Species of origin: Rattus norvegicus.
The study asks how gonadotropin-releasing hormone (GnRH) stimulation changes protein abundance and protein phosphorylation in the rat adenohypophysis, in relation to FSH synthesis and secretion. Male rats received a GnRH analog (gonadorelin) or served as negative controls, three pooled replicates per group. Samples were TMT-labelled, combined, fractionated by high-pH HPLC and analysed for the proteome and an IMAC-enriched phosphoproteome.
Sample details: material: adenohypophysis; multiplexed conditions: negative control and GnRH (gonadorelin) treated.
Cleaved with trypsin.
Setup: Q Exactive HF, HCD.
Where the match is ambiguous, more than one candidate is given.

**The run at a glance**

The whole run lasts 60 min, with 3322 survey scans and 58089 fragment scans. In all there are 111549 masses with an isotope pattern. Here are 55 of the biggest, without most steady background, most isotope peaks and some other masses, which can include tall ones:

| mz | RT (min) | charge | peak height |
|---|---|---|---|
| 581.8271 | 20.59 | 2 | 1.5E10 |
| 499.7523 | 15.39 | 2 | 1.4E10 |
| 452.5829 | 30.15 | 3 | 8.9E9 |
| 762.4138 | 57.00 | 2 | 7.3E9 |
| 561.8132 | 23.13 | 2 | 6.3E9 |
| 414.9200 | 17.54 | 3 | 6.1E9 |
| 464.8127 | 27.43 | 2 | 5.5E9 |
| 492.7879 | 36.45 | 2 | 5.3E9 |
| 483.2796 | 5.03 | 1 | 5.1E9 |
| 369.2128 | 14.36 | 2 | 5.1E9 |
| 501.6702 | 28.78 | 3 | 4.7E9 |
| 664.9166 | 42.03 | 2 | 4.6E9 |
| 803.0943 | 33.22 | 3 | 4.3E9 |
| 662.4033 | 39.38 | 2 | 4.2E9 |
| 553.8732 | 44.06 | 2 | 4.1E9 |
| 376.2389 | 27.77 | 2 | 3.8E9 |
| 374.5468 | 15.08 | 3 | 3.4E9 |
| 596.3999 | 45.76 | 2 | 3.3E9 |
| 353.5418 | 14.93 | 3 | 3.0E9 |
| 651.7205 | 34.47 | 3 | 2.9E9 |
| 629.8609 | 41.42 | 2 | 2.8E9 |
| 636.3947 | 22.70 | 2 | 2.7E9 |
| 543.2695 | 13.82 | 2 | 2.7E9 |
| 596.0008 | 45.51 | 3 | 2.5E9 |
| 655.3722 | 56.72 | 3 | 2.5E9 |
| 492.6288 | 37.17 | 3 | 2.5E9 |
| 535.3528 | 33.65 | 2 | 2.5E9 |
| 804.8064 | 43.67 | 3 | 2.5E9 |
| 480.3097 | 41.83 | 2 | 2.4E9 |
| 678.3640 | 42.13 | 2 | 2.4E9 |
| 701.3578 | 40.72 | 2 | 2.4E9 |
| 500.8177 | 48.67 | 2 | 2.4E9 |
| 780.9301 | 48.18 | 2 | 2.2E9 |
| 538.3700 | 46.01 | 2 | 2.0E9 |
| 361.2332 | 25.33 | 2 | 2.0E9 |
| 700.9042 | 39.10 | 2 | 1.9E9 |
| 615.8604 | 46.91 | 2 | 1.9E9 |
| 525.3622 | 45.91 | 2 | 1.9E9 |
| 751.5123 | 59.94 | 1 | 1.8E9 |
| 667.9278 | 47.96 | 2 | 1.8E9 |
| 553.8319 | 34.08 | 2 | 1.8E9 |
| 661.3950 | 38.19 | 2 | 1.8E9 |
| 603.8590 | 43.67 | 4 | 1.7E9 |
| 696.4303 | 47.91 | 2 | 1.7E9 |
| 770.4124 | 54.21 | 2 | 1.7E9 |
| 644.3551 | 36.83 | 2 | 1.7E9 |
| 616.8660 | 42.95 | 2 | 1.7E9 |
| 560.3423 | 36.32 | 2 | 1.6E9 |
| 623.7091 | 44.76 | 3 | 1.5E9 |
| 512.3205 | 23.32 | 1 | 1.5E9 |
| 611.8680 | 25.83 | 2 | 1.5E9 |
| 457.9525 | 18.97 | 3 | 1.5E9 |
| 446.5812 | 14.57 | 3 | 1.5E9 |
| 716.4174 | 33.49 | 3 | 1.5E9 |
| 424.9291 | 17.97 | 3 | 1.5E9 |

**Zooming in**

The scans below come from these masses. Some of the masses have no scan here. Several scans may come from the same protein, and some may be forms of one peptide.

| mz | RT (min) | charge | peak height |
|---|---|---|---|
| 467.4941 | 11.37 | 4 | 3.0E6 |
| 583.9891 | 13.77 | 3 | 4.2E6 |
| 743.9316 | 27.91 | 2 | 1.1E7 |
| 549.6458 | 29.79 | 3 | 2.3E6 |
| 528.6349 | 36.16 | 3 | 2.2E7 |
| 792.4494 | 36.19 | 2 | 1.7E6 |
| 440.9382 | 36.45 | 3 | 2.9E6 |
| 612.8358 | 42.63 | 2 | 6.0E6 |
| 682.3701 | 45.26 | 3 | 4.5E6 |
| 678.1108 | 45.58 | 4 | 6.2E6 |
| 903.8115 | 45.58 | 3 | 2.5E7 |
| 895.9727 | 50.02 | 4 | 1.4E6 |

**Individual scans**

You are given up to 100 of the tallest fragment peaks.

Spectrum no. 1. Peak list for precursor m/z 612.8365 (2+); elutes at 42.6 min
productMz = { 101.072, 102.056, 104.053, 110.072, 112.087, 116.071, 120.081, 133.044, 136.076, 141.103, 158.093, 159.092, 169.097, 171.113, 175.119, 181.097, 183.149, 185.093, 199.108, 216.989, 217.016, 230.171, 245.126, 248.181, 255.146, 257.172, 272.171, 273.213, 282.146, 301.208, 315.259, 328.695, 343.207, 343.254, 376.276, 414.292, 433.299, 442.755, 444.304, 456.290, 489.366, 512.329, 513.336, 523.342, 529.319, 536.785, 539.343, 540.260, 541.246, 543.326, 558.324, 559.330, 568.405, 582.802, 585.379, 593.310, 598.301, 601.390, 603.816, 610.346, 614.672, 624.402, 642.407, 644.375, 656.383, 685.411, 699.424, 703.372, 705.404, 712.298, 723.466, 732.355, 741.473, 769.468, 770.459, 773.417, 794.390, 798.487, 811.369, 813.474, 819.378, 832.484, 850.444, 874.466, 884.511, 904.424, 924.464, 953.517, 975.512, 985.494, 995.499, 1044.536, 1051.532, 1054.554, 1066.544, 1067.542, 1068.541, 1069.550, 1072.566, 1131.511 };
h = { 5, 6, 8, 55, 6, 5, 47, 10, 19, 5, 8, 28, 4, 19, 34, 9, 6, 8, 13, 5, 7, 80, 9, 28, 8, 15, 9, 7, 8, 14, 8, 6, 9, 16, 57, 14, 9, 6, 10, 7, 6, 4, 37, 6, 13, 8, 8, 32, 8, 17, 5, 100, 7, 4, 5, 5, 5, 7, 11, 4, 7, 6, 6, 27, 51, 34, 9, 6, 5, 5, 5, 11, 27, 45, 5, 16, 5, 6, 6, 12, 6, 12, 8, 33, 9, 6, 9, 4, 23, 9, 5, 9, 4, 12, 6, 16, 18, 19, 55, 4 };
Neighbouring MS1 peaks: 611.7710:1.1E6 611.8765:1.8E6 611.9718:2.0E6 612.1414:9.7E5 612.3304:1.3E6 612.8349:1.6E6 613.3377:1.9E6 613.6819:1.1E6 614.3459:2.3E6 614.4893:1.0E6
Identified fragments:
- 175.119: y1
- 540.260: y4
- 924.464: y8
- 301.208: b1
- 414.292: b2
- 685.411: b5
- 832.484: b6
- 158.093: y1-NH3
- 245.126: y2-NH3
- 273.213: a1
- 104.053: immonium M
- 112.087: immonium R-NH3
- 120.081: immonium F
- 230.171: whole tag
Peptide matches:
- (tmt)-ALVGDFMSR - almost certain
Protein: General transcription factor 3C polypeptide 1 (Gtf3c1, Q63505)

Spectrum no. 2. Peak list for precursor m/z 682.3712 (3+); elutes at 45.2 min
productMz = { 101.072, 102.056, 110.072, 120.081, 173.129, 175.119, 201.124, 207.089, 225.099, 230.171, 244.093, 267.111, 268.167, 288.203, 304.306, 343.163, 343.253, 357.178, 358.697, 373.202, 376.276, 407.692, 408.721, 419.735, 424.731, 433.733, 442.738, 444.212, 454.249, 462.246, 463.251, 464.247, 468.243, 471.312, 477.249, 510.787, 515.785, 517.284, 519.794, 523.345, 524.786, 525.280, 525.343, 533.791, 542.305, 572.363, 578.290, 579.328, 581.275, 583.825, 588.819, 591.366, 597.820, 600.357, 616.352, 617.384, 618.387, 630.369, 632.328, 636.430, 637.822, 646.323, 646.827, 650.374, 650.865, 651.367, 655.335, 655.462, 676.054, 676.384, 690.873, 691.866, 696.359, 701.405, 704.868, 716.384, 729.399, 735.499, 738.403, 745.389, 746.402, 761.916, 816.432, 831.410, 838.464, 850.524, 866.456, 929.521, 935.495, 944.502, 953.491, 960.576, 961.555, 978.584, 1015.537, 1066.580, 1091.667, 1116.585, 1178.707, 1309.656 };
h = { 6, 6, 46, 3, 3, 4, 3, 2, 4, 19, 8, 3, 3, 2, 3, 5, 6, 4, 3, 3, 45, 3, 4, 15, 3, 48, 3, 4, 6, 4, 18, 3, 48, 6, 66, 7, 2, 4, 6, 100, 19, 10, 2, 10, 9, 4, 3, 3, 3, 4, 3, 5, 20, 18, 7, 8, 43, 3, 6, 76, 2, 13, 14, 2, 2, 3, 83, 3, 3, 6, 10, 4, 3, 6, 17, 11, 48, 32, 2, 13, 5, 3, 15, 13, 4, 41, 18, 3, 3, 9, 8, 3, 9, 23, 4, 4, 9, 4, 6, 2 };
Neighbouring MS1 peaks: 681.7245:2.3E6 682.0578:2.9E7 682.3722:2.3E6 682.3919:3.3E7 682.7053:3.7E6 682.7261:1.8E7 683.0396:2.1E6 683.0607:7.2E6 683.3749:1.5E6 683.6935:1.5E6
Identified fragments:
- 175.119: y1
- 288.203: y2
- 579.328: y4
- 716.384: y5
- 358.697: y5++
- 831.410: y6
- 944.502: y7
- 1015.537: y8
- 1116.585: y9
- 650.865: y11++
- 517.284: b3
- 616.352: b4
- 745.389: b5
- 816.432: b6
- 929.521: b7
- 407.692: y6-NH3++
- 101.072: immonium Q
- 102.056: immonium E
- 110.072: immonium H
- 230.171: whole tag
- 651.367: y11++ isotope
Peptide matches:
- (tmt)-TDAVEALTALN(deam)HYQIR - highly likely
Protein: Heterogeneous nuclear ribonucleoprotein L-like (Hnrnpll, A0ABK0M262)

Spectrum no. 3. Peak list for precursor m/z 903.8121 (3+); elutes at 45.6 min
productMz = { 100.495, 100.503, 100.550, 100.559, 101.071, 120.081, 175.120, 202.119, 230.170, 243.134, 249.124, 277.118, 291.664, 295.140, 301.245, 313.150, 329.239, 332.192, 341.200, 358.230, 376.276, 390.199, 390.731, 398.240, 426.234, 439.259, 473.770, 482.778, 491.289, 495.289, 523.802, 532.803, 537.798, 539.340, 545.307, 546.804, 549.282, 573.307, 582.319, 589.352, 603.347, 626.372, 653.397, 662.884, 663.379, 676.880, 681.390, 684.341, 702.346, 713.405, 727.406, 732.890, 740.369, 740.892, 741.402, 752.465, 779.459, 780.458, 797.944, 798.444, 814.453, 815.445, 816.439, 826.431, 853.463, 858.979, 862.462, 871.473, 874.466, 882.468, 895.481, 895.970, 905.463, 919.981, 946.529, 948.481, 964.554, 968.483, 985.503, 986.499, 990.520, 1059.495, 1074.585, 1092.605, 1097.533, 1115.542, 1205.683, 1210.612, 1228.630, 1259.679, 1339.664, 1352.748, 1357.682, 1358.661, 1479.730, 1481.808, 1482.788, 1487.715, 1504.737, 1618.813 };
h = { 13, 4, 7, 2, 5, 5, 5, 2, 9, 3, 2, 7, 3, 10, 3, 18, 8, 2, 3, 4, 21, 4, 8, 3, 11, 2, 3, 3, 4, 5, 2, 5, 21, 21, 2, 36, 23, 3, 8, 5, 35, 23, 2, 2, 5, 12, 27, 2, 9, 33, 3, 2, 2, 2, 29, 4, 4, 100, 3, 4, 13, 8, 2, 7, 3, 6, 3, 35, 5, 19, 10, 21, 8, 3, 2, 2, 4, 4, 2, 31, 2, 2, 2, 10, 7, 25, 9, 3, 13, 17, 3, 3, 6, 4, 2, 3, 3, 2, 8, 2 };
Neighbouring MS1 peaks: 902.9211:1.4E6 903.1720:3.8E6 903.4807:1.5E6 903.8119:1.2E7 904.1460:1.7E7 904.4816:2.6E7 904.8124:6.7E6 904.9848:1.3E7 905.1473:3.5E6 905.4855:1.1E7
Identified fragments:
- 376.276: y1
- 539.340: y2
- 626.372: y3
- 713.405: y4
- 814.453: y5
- 871.473: y6
- 986.499: y7
- 1115.542: y8
- 1228.630: y9
- 1357.682: y10
- 1504.737: y11
- 358.230: b1
- 495.289: b2
- 582.319: b3
- 291.664: b3++
- 681.390: b4
- 341.200: b4++
- 780.458: b5
- 390.731: b5++
- 439.259: b6++
- 482.778: b7++
- 1092.605: b8
- 546.804: b8++
- 1205.683: b9
- 603.347: b9++
- 1352.748: b10
- 676.880: b10++
- 1481.808: b11
- 741.402: b11++
- 797.944: b12++
- 862.462: b13++
- 919.981: b14++
- 948.481: b15++
- 853.463: y6-H2O
- 968.483: y7-H2O
- 1097.533: y8-H2O
- 1210.612: y9-H2O
- 1339.664: y10-H2O
- 1487.715: y11-NH3
- 663.379: b4-H2O
- 332.192: b4-H2O++
- 946.529: b7-H2O
- 473.770: b7-H2O++
- 1074.585: b8-H2O
- 537.798: b8-H2O++
- 732.890: b11-NH3++
- 653.397: a4
- 752.465: a5
- 243.134: int. EL
- 249.124: int. FE-CO
- 277.118: int. FE
- 295.140: int. PSQ-H2O
- 313.150: int. PSQ
- 426.234: int. PSQI
- 573.307: int. PSQIF
- 702.346: int. PSQIFE
- 101.071: immonium Q
- 120.081: immonium F
- 230.170: whole tag
- 798.444: b12++ isotope
Peptide matches:
- (tmt)-QHSVVPSQIFELEDGTSSYK(tmt) - almost certain
Protein: Heterogeneous nuclear ribonucleoprotein L-like (Hnrnpll, A0ABK0M262)

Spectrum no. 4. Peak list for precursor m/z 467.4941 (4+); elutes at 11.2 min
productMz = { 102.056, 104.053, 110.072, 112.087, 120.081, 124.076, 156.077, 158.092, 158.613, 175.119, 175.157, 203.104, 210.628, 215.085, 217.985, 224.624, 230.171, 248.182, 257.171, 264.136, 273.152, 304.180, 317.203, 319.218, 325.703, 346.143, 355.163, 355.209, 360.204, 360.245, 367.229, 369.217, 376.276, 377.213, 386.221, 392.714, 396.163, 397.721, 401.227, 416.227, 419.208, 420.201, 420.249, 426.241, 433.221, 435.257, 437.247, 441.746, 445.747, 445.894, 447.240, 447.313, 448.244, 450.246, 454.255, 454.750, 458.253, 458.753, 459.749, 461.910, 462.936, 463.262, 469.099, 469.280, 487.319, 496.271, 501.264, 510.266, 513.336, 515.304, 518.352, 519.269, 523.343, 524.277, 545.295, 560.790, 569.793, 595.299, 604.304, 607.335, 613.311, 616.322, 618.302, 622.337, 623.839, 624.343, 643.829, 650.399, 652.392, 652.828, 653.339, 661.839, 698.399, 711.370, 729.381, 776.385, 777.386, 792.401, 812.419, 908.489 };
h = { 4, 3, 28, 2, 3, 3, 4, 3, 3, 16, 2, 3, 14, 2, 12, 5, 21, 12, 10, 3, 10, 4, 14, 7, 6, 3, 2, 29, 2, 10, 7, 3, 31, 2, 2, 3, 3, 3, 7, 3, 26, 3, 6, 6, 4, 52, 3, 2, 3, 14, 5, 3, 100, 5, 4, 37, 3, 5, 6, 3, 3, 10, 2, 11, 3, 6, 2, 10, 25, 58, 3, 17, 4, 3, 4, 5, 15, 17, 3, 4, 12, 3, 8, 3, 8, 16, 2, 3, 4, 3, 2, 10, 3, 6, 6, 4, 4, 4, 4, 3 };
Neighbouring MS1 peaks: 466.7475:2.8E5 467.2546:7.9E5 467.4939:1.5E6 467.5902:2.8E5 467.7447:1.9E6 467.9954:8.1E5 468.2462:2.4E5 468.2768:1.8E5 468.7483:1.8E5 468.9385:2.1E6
Identified fragments:
- 376.276: y1
- 513.336: y2
- 257.171: y2++
- 650.399: y3
- 325.703: y3++
- 369.217: y4++
- 426.241: y6++
- 908.489: y7
- 454.750: y7++
- 519.269: y8++
- 569.793: y9++
- 613.311: y10++
- 661.839: y11++
- 317.203: b1
- 448.244: b2
- 545.295: b3
- 729.381: b5
- 445.747: y7-H2O++
- 510.266: y8-H2O++
- 560.790: y9-H2O++
- 604.304: y10-H2O++
- 652.828: y11-H2O++
- 624.343: b4-H2O
- 711.370: b5-H2O
- 812.419: b6-H2O
- 420.249: a2
- 102.056: immonium E
- 104.053: immonium M
- 110.072: immonium H
- 230.171: whole tag
Peptide matches:
- (tmt)-SMPPSTEGGGSHHK(tmt) - almost certain
Protein: Heterogeneous nuclear ribonucleoprotein L-like (Hnrnpll, A0ABK0M262)

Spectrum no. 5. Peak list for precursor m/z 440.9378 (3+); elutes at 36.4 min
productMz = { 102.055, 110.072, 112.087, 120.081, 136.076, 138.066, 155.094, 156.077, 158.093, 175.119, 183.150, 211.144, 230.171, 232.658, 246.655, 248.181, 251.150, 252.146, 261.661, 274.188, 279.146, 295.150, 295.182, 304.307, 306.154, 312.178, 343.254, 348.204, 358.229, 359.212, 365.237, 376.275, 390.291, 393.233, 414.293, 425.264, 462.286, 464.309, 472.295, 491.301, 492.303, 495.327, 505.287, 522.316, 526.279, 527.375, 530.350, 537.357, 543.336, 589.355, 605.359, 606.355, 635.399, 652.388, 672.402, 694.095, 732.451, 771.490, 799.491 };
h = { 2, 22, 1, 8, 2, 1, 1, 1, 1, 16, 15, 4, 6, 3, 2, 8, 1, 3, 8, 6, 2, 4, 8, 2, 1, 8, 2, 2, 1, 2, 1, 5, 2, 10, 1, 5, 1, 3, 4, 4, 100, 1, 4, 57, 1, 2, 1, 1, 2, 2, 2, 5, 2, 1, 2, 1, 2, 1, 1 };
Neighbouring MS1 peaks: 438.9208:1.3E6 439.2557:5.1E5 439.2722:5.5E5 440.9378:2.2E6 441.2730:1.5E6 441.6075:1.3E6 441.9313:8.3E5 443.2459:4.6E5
Identified fragments:
- 175.119: y1
- 312.178: y2
- 425.264: y3
- 522.316: y4
- 261.661: y4++
- 635.399: y5
- 732.451: y6
- 393.233: b1
- 492.303: b2
- 589.355: b3
- 799.491: b5
- 158.093: y1-NH3
- 295.150: y2-NH3
- 505.287: y4-NH3
- 365.237: a1
- 464.309: a2
- 183.150: int. PI-CO
- 211.144: int. PI
- 251.150: int. IH
- 348.204: int. PIH
- 110.072: immonium H
- 112.087: immonium R-NH3
- 136.076: immonium Y
- 230.171: whole tag
Peptide matches:
- (tmt)-YVPPIPIHR - almost certain
Protein: General transcription factor 3C polypeptide 1 (Gtf3c1, Q63505)

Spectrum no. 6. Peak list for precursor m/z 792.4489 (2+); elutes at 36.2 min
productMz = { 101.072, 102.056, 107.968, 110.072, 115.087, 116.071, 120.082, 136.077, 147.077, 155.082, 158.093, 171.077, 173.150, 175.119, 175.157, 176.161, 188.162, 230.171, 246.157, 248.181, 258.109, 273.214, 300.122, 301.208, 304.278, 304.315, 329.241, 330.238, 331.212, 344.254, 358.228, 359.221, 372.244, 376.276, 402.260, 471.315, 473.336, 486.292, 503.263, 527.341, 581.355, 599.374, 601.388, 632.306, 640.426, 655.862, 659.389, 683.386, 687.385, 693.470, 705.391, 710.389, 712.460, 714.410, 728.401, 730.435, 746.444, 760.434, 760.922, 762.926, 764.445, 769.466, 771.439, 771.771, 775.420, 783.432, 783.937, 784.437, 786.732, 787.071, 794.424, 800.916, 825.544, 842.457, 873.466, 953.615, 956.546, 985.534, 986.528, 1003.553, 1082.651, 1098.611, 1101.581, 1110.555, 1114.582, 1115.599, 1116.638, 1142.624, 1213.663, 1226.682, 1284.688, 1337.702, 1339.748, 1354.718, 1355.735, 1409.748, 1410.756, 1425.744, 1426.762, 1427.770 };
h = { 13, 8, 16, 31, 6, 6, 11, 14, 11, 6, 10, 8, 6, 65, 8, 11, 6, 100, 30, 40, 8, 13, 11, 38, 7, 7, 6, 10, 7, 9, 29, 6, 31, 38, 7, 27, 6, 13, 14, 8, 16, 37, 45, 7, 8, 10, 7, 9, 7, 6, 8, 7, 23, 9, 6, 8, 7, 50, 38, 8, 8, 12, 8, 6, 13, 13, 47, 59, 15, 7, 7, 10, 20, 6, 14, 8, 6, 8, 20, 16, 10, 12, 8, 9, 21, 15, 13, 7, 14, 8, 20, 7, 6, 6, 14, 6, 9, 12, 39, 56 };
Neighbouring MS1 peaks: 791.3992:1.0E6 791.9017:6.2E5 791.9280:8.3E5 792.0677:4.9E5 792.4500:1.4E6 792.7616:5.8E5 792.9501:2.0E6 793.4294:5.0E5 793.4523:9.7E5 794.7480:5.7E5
Identified fragments:
- 175.119: y1
- 331.212: y3
- 581.355: y5
- 710.389: y6
- 985.534: y8
- 1098.611: y9
- 1226.682: y10
- 358.228: b1
- 486.292: b2
- 599.374: b3
- 746.444: b4
- 1003.553: b6
- 1116.638: b7
- 655.862: b9++
- 1409.748: b10
- 705.391: b10++
- 158.093: y1-NH3
- 986.528: b6-NH3
- 330.238: a1
- 783.432: parent-H2O++
- 783.937: parent-NH3++
- 101.072: immonium Q
- 102.056: immonium E
- 110.072: immonium H
- 120.082: immonium F
- 230.171: whole tag
- 784.437: parent-NH3++ isotope
- 1410.756: b10 isotope
Peptide matches:
- (tmt)-QQLFQELHGVR - almost certain
Protein: Chaperone Ric-8A (Ric8a, Q80ZG1)

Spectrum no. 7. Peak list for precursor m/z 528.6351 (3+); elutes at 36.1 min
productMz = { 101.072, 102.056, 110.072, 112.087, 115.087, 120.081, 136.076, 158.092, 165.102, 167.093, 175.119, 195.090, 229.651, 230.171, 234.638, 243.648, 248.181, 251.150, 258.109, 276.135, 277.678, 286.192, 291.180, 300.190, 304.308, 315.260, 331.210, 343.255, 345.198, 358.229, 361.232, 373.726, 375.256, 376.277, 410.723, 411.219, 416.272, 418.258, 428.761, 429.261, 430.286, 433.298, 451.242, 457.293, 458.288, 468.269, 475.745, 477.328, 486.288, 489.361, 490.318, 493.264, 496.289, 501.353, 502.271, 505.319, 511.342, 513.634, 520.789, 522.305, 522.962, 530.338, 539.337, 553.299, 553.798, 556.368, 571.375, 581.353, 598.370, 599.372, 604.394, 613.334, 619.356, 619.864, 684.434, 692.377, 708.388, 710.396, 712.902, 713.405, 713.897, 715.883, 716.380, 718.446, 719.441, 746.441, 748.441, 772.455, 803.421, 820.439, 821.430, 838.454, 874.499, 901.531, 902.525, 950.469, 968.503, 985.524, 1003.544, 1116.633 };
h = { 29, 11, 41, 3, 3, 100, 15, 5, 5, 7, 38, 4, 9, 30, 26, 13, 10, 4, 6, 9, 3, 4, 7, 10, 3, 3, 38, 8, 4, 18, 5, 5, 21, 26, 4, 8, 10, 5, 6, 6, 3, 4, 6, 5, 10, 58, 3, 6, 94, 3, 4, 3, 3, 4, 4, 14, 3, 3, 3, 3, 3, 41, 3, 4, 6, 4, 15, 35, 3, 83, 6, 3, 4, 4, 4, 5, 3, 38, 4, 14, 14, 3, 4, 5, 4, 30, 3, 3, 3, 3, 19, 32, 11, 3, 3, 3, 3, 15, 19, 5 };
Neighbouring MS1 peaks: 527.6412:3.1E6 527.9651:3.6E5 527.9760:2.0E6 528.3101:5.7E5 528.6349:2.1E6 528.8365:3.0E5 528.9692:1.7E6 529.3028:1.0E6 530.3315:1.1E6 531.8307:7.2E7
The same neutral mass as scan 6, in a different charge state and at about the same time. The peaks in common include scan 6's b4, b6, b7, y1, y3, y5, y6 and y8.
Identified fragments:
- 175.119: y1
- 331.210: y3
- 468.269: y4
- 234.638: y4++
- 581.353: y5
- 291.180: y5++
- 710.396: y6
- 838.454: y7
- 985.524: y8
- 493.264: y8++
- 358.229: b1
- 486.288: b2
- 599.372: b3
- 746.441: b4
- 874.499: b5
- 1003.544: b6
- 1116.633: b7
- 158.092: y1-NH3
- 451.242: y4-NH3
- 820.439: y7-H2O
- 821.430: y7-NH3
- 410.723: y7-H2O++
- 411.219: y7-NH3++
- 968.503: y8-NH3
- 458.288: a2
- 571.375: a3
- 718.446: a4
- 522.962: parent-NH3+++
- 167.093: int. HG-CO
- 195.090: int. HG
- 251.150: int. LH
- 258.109: int. QE
- 276.135: int. FQ
- 101.072: immonium Q
- 102.056: immonium E
- 110.072: immonium H
- 112.087: immonium R-NH3
- 120.081: immonium F
- 230.171: whole tag
Peptide matches:
- (tmt)-QQLFQELHGVR - almost certain
Protein: Chaperone Ric-8A (Ric8a, Q80ZG1)

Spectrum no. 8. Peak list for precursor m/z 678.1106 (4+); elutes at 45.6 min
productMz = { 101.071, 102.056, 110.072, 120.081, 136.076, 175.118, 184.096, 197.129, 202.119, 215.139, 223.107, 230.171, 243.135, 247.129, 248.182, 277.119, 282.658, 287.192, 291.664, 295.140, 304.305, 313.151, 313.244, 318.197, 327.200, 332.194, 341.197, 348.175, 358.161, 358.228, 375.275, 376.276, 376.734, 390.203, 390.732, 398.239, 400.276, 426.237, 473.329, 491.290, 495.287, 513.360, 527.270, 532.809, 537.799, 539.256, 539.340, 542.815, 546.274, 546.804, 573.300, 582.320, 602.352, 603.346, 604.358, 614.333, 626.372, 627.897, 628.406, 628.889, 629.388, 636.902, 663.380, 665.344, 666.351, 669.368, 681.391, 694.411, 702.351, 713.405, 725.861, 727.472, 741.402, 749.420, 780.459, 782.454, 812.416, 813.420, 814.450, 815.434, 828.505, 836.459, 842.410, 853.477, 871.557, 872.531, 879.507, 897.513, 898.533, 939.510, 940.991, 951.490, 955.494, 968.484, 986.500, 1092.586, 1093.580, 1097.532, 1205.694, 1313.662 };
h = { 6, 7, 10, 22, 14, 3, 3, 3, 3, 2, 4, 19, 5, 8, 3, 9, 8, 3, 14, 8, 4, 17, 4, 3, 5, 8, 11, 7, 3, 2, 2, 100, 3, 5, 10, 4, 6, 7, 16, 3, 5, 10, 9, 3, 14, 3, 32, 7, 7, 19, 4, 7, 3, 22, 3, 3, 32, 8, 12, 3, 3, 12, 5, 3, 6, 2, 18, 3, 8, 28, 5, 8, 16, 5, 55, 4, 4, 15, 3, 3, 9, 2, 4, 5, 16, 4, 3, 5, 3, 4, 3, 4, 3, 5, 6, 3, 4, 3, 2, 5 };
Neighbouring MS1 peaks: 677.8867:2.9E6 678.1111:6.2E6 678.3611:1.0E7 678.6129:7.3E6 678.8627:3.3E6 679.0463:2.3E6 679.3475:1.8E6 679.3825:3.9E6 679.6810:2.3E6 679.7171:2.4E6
Same neutral mass as scan 3, at another charge and at about the same time. The peaks in common include scan 3's b9++, b11++, y1, y2, y3, y4, y5 and y7.
Identified fragments:
- 376.276: y1
- 539.340: y2
- 626.372: y3
- 713.405: y4
- 814.450: y5
- 986.500: y7
- 358.228: b1
- 495.287: b2
- 582.320: b3
- 291.664: b3++
- 681.391: b4
- 341.197: b4++
- 780.459: b5
- 390.732: b5++
- 546.804: b8++
- 1205.694: b9
- 603.346: b9++
- 741.402: b11++
- 968.484: y7-H2O
- 1097.532: y8-H2O
- 282.658: b3-H2O++
- 663.380: b4-H2O
- 332.194: b4-H2O++
- 537.799: b8-H2O++
- 197.129: int. VP
- 215.139: int. EL-CO
- 243.135: int. EL
- 277.119: int. FE
- 295.140: int. PSQ-H2O
- 313.151: int. PSQ
- 358.161: int. LED
- 390.203: int. IFE
- 426.237: int. PSQI
- 573.300: int. PSQIF
- 702.351: int. PSQIFE
- 101.071: immonium Q
- 102.056: immonium E
- 110.072: immonium H
- 120.081: immonium F
- 136.076: immonium Y
- 230.171: whole tag
Peptide matches:
- (tmt)-QHSVVPSQIFELEDGTSSYK(tmt) - almost certain
Protein: Heterogeneous nuclear ribonucleoprotein L-like (Hnrnpll, A0ABK0M262)

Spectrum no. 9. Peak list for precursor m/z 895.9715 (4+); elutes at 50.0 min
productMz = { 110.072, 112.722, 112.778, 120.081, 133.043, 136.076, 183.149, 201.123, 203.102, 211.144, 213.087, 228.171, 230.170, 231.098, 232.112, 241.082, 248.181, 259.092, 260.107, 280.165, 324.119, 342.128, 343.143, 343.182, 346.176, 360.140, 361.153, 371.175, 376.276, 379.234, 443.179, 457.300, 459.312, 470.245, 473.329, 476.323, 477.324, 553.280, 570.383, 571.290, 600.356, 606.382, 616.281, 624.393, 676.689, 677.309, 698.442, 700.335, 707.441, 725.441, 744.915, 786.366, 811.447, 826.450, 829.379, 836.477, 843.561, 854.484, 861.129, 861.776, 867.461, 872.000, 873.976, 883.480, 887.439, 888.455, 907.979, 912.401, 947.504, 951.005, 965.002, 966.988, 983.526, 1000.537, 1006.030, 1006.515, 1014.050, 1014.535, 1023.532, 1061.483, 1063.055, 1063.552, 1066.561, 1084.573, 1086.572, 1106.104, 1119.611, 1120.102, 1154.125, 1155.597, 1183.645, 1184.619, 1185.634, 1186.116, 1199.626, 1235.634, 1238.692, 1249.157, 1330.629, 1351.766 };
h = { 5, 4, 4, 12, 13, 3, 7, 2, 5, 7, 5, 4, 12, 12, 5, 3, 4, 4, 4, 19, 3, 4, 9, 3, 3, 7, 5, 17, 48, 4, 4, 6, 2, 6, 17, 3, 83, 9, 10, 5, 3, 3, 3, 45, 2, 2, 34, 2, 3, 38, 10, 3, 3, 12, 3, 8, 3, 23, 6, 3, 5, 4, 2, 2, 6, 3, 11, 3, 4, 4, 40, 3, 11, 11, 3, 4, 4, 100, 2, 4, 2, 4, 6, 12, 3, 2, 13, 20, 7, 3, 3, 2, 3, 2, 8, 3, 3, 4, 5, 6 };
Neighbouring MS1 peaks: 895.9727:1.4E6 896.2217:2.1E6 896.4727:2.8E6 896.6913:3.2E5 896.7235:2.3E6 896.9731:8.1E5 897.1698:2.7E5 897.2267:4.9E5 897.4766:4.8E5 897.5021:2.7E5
Identified fragments:
- 376.276: y1
- 477.324: y2
- 624.393: y3
- 725.441: y4
- 854.484: y5
- 983.526: y6
- 1084.573: y7
- 1183.645: y8
- 457.300: b2
- 570.383: b3
- 698.442: b4
- 1351.766: b10
- 744.915: b11++
- 826.450: b12++
- 907.979: b13++
- 965.002: b14++
- 1014.535: b15++
- 1063.055: b16++
- 1119.611: b17++
- 1199.626: b18++
- 1249.157: b19++
- 459.312: y2-H2O
- 606.382: y3-H2O
- 836.477: y5-H2O
- 1066.561: y7-H2O
- 1006.030: b15-NH3++
- 183.149: int. PL-CO
- 201.123: int. VT
- 203.102: int. TE-CO
- 211.144: int. PL
- 213.087: int. TE-H2O
- 231.098: int. TE
- 232.112: int. C(cam)V-CO
- 241.082: int. EE-H2O
- 259.092: int. EE
- 260.107: int. C(cam)V
- 342.128: int. TEE-H2O
- 343.143: int. C(cam)VT-H2O
- 360.140: int. TEE
- 361.153: int. C(cam)VT
- 371.175: int. PLC(cam)
- 470.245: int. VPLC(cam)
- 571.290: int. PLC(cam)VT
- 700.335: int. PLC(cam)VTE
- 110.072: immonium H
- 120.081: immonium F
- 133.043: immonium C(cam)
- 136.076: immonium Y
- 230.170: whole tag
- 1063.552: b16++ isotope
Peptide matches:
- (tmt)-NIIQPPSC(cam)VLHYYNVPLC(cam)VTEETFTK(tmt) - almost certain
Protein: Heterogeneous nuclear ribonucleoprotein L-like (Hnrnpll, A0ABK0M262)

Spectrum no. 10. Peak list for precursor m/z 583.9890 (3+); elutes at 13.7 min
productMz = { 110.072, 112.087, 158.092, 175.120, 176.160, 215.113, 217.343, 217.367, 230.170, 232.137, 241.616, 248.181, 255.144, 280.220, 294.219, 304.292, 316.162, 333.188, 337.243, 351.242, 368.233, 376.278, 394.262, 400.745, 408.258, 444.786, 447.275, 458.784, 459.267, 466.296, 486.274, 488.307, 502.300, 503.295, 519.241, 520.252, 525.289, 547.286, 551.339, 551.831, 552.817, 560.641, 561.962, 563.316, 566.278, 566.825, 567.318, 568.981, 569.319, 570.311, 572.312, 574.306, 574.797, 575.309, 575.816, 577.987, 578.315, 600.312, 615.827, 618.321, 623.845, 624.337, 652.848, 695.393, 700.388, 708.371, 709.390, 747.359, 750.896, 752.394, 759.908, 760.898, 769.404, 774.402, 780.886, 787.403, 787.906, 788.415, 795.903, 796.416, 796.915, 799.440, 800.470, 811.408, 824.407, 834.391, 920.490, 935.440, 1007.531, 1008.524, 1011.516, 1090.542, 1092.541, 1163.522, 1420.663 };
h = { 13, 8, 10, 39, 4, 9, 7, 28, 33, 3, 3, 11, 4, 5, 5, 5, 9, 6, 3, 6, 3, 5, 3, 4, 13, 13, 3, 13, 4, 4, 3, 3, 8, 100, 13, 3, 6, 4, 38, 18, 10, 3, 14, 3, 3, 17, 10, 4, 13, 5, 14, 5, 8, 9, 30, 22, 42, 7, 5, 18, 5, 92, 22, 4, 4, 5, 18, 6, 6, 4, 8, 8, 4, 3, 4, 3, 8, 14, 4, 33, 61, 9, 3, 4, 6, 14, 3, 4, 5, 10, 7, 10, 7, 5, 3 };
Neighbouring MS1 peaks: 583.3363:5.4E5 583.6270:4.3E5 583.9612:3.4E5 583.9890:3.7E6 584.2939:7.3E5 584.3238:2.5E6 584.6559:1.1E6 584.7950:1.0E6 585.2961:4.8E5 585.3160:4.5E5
Identified fragments:
- 175.120: y1
- 232.137: y2
- 333.188: y3
- 503.295: y5
- 618.321: y6
- 747.359: y7
- 834.391: y8
- 935.440: y9
- 1163.522: y11
- 294.219: b1++
- 351.242: b2++
- 408.258: b3++
- 458.784: b4++
- 502.300: b5++
- 566.825: b6++
- 624.337: b7++
- 652.848: b8++
- 709.390: b9++
- 759.908: b10++
- 788.415: b11++
- 158.092: y1-NH3
- 215.113: y2-NH3
- 316.162: y3-NH3
- 486.274: y5-NH3
- 600.312: y6-H2O
- 615.827: b7-NH3++
- 700.388: b9-H2O++
- 750.896: b10-H2O++
- 577.987: parent-H2O+++
- 578.315: parent-NH3+++
- 112.087: immonium R-NH3
- 230.170: whole tag
Peptide matches:
- (tmt)-K(tmt)NNTSEN(deam)GLTGR - almost certain
Protein: General transcription factor 3C polypeptide 1 (Gtf3c1, Q63505)

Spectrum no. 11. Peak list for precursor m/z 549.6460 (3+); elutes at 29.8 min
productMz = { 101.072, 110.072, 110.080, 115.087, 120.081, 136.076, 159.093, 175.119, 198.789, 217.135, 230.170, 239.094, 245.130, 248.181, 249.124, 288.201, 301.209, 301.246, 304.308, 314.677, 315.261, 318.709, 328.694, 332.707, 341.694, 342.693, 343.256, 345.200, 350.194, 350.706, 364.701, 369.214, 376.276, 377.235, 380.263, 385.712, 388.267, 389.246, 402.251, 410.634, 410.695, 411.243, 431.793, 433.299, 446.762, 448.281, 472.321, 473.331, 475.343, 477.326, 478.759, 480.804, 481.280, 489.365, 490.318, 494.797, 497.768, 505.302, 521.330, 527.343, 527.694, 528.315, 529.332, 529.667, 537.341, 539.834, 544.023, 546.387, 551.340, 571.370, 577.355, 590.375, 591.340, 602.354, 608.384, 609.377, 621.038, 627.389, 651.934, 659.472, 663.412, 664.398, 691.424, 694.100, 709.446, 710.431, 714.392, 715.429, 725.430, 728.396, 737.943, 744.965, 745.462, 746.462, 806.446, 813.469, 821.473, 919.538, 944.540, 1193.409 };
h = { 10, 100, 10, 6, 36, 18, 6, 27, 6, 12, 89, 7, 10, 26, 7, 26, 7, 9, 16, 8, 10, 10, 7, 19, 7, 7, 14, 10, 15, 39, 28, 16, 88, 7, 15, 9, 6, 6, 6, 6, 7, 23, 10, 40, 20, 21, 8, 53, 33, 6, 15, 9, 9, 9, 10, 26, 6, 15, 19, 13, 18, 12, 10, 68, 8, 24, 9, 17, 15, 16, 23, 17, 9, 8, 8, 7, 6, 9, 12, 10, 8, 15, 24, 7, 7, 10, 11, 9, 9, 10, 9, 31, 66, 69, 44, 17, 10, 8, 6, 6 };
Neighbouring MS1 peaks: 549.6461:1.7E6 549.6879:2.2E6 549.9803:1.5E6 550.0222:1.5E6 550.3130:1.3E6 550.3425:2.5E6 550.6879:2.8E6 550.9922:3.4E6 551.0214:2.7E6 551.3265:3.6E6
Identified fragments:
- 376.276: y1
- 475.343: y2
- 590.375: y3
- 691.424: y4
- 806.446: y5
- 919.538: y6
- 343.256: b1
- 591.340: b3
- 728.396: b4
- 364.701: b4++
- 478.759: b6++
- 527.343: b3-CH4SO
- 664.398: b4-CH4SO
- 315.261: a1
- 528.315: parent-CH4SO+++
- 110.072: immonium H
- 230.170: whole tag
Peptide matches:
- (tmt)-LM(ox)THLDTDVK(tmt) - almost certain
Protein: Chaperone Ric-8A (Ric8a, Q80ZG1)

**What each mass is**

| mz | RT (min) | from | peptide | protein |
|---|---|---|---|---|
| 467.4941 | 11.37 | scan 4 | (tmt)-SMPPSTEGGGSHHK(tmt) | Hnrnpll |
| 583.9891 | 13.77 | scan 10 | (tmt)-K(tmt)NNTSEN(deam)GLTGR | Gtf3c1 |
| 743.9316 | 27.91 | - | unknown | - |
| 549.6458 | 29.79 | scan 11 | (tmt)-LM(ox)THLDTDVK(tmt) | Ric8a |
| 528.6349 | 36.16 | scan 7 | (tmt)-QQLFQELHGVR | Ric8a |
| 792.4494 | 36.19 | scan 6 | (tmt)-QQLFQELHGVR | Ric8a |
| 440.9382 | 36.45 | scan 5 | (tmt)-YVPPIPIHR | Gtf3c1 |
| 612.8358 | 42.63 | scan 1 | (tmt)-ALVGDFMSR | Gtf3c1 |
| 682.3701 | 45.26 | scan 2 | (tmt)-TDAVEALTALN(deam)HYQIR | Hnrnpll |
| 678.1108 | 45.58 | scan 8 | (tmt)-QHSVVPSQIFELEDGTSSYK(tmt) | Hnrnpll |
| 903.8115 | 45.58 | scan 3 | (tmt)-QHSVVPSQIFELEDGTSSYK(tmt) | Hnrnpll |
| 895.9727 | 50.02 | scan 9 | (tmt)-NIIQPPSC(cam)VLHYYNVPLC(cam)VTEETFTK(tmt) | Hnrnpll |

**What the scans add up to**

- Scans 1, 5 and 10: 3 peptides of General transcription factor 3C polypeptide 1 (Gtf3c1, Q63505). These scans cover residues 883-891, 1137-1148 and 1338-1346 of its 2148 residues.
- Scans 2, 3, 4, 8 and 9: 4 peptides of Heterogeneous nuclear ribonucleoprotein L-like (Hnrnpll, A0ABK0M262). These scans cover residues 107-120, 458-477, 496-521 and 556-571 of its 591 residues.
- Scans 6, 7 and 11: 2 peptides of Chaperone Ric-8A (Ric8a, Q80ZG1). These scans cover residues 180-190 and 379-388 of its 530 residues.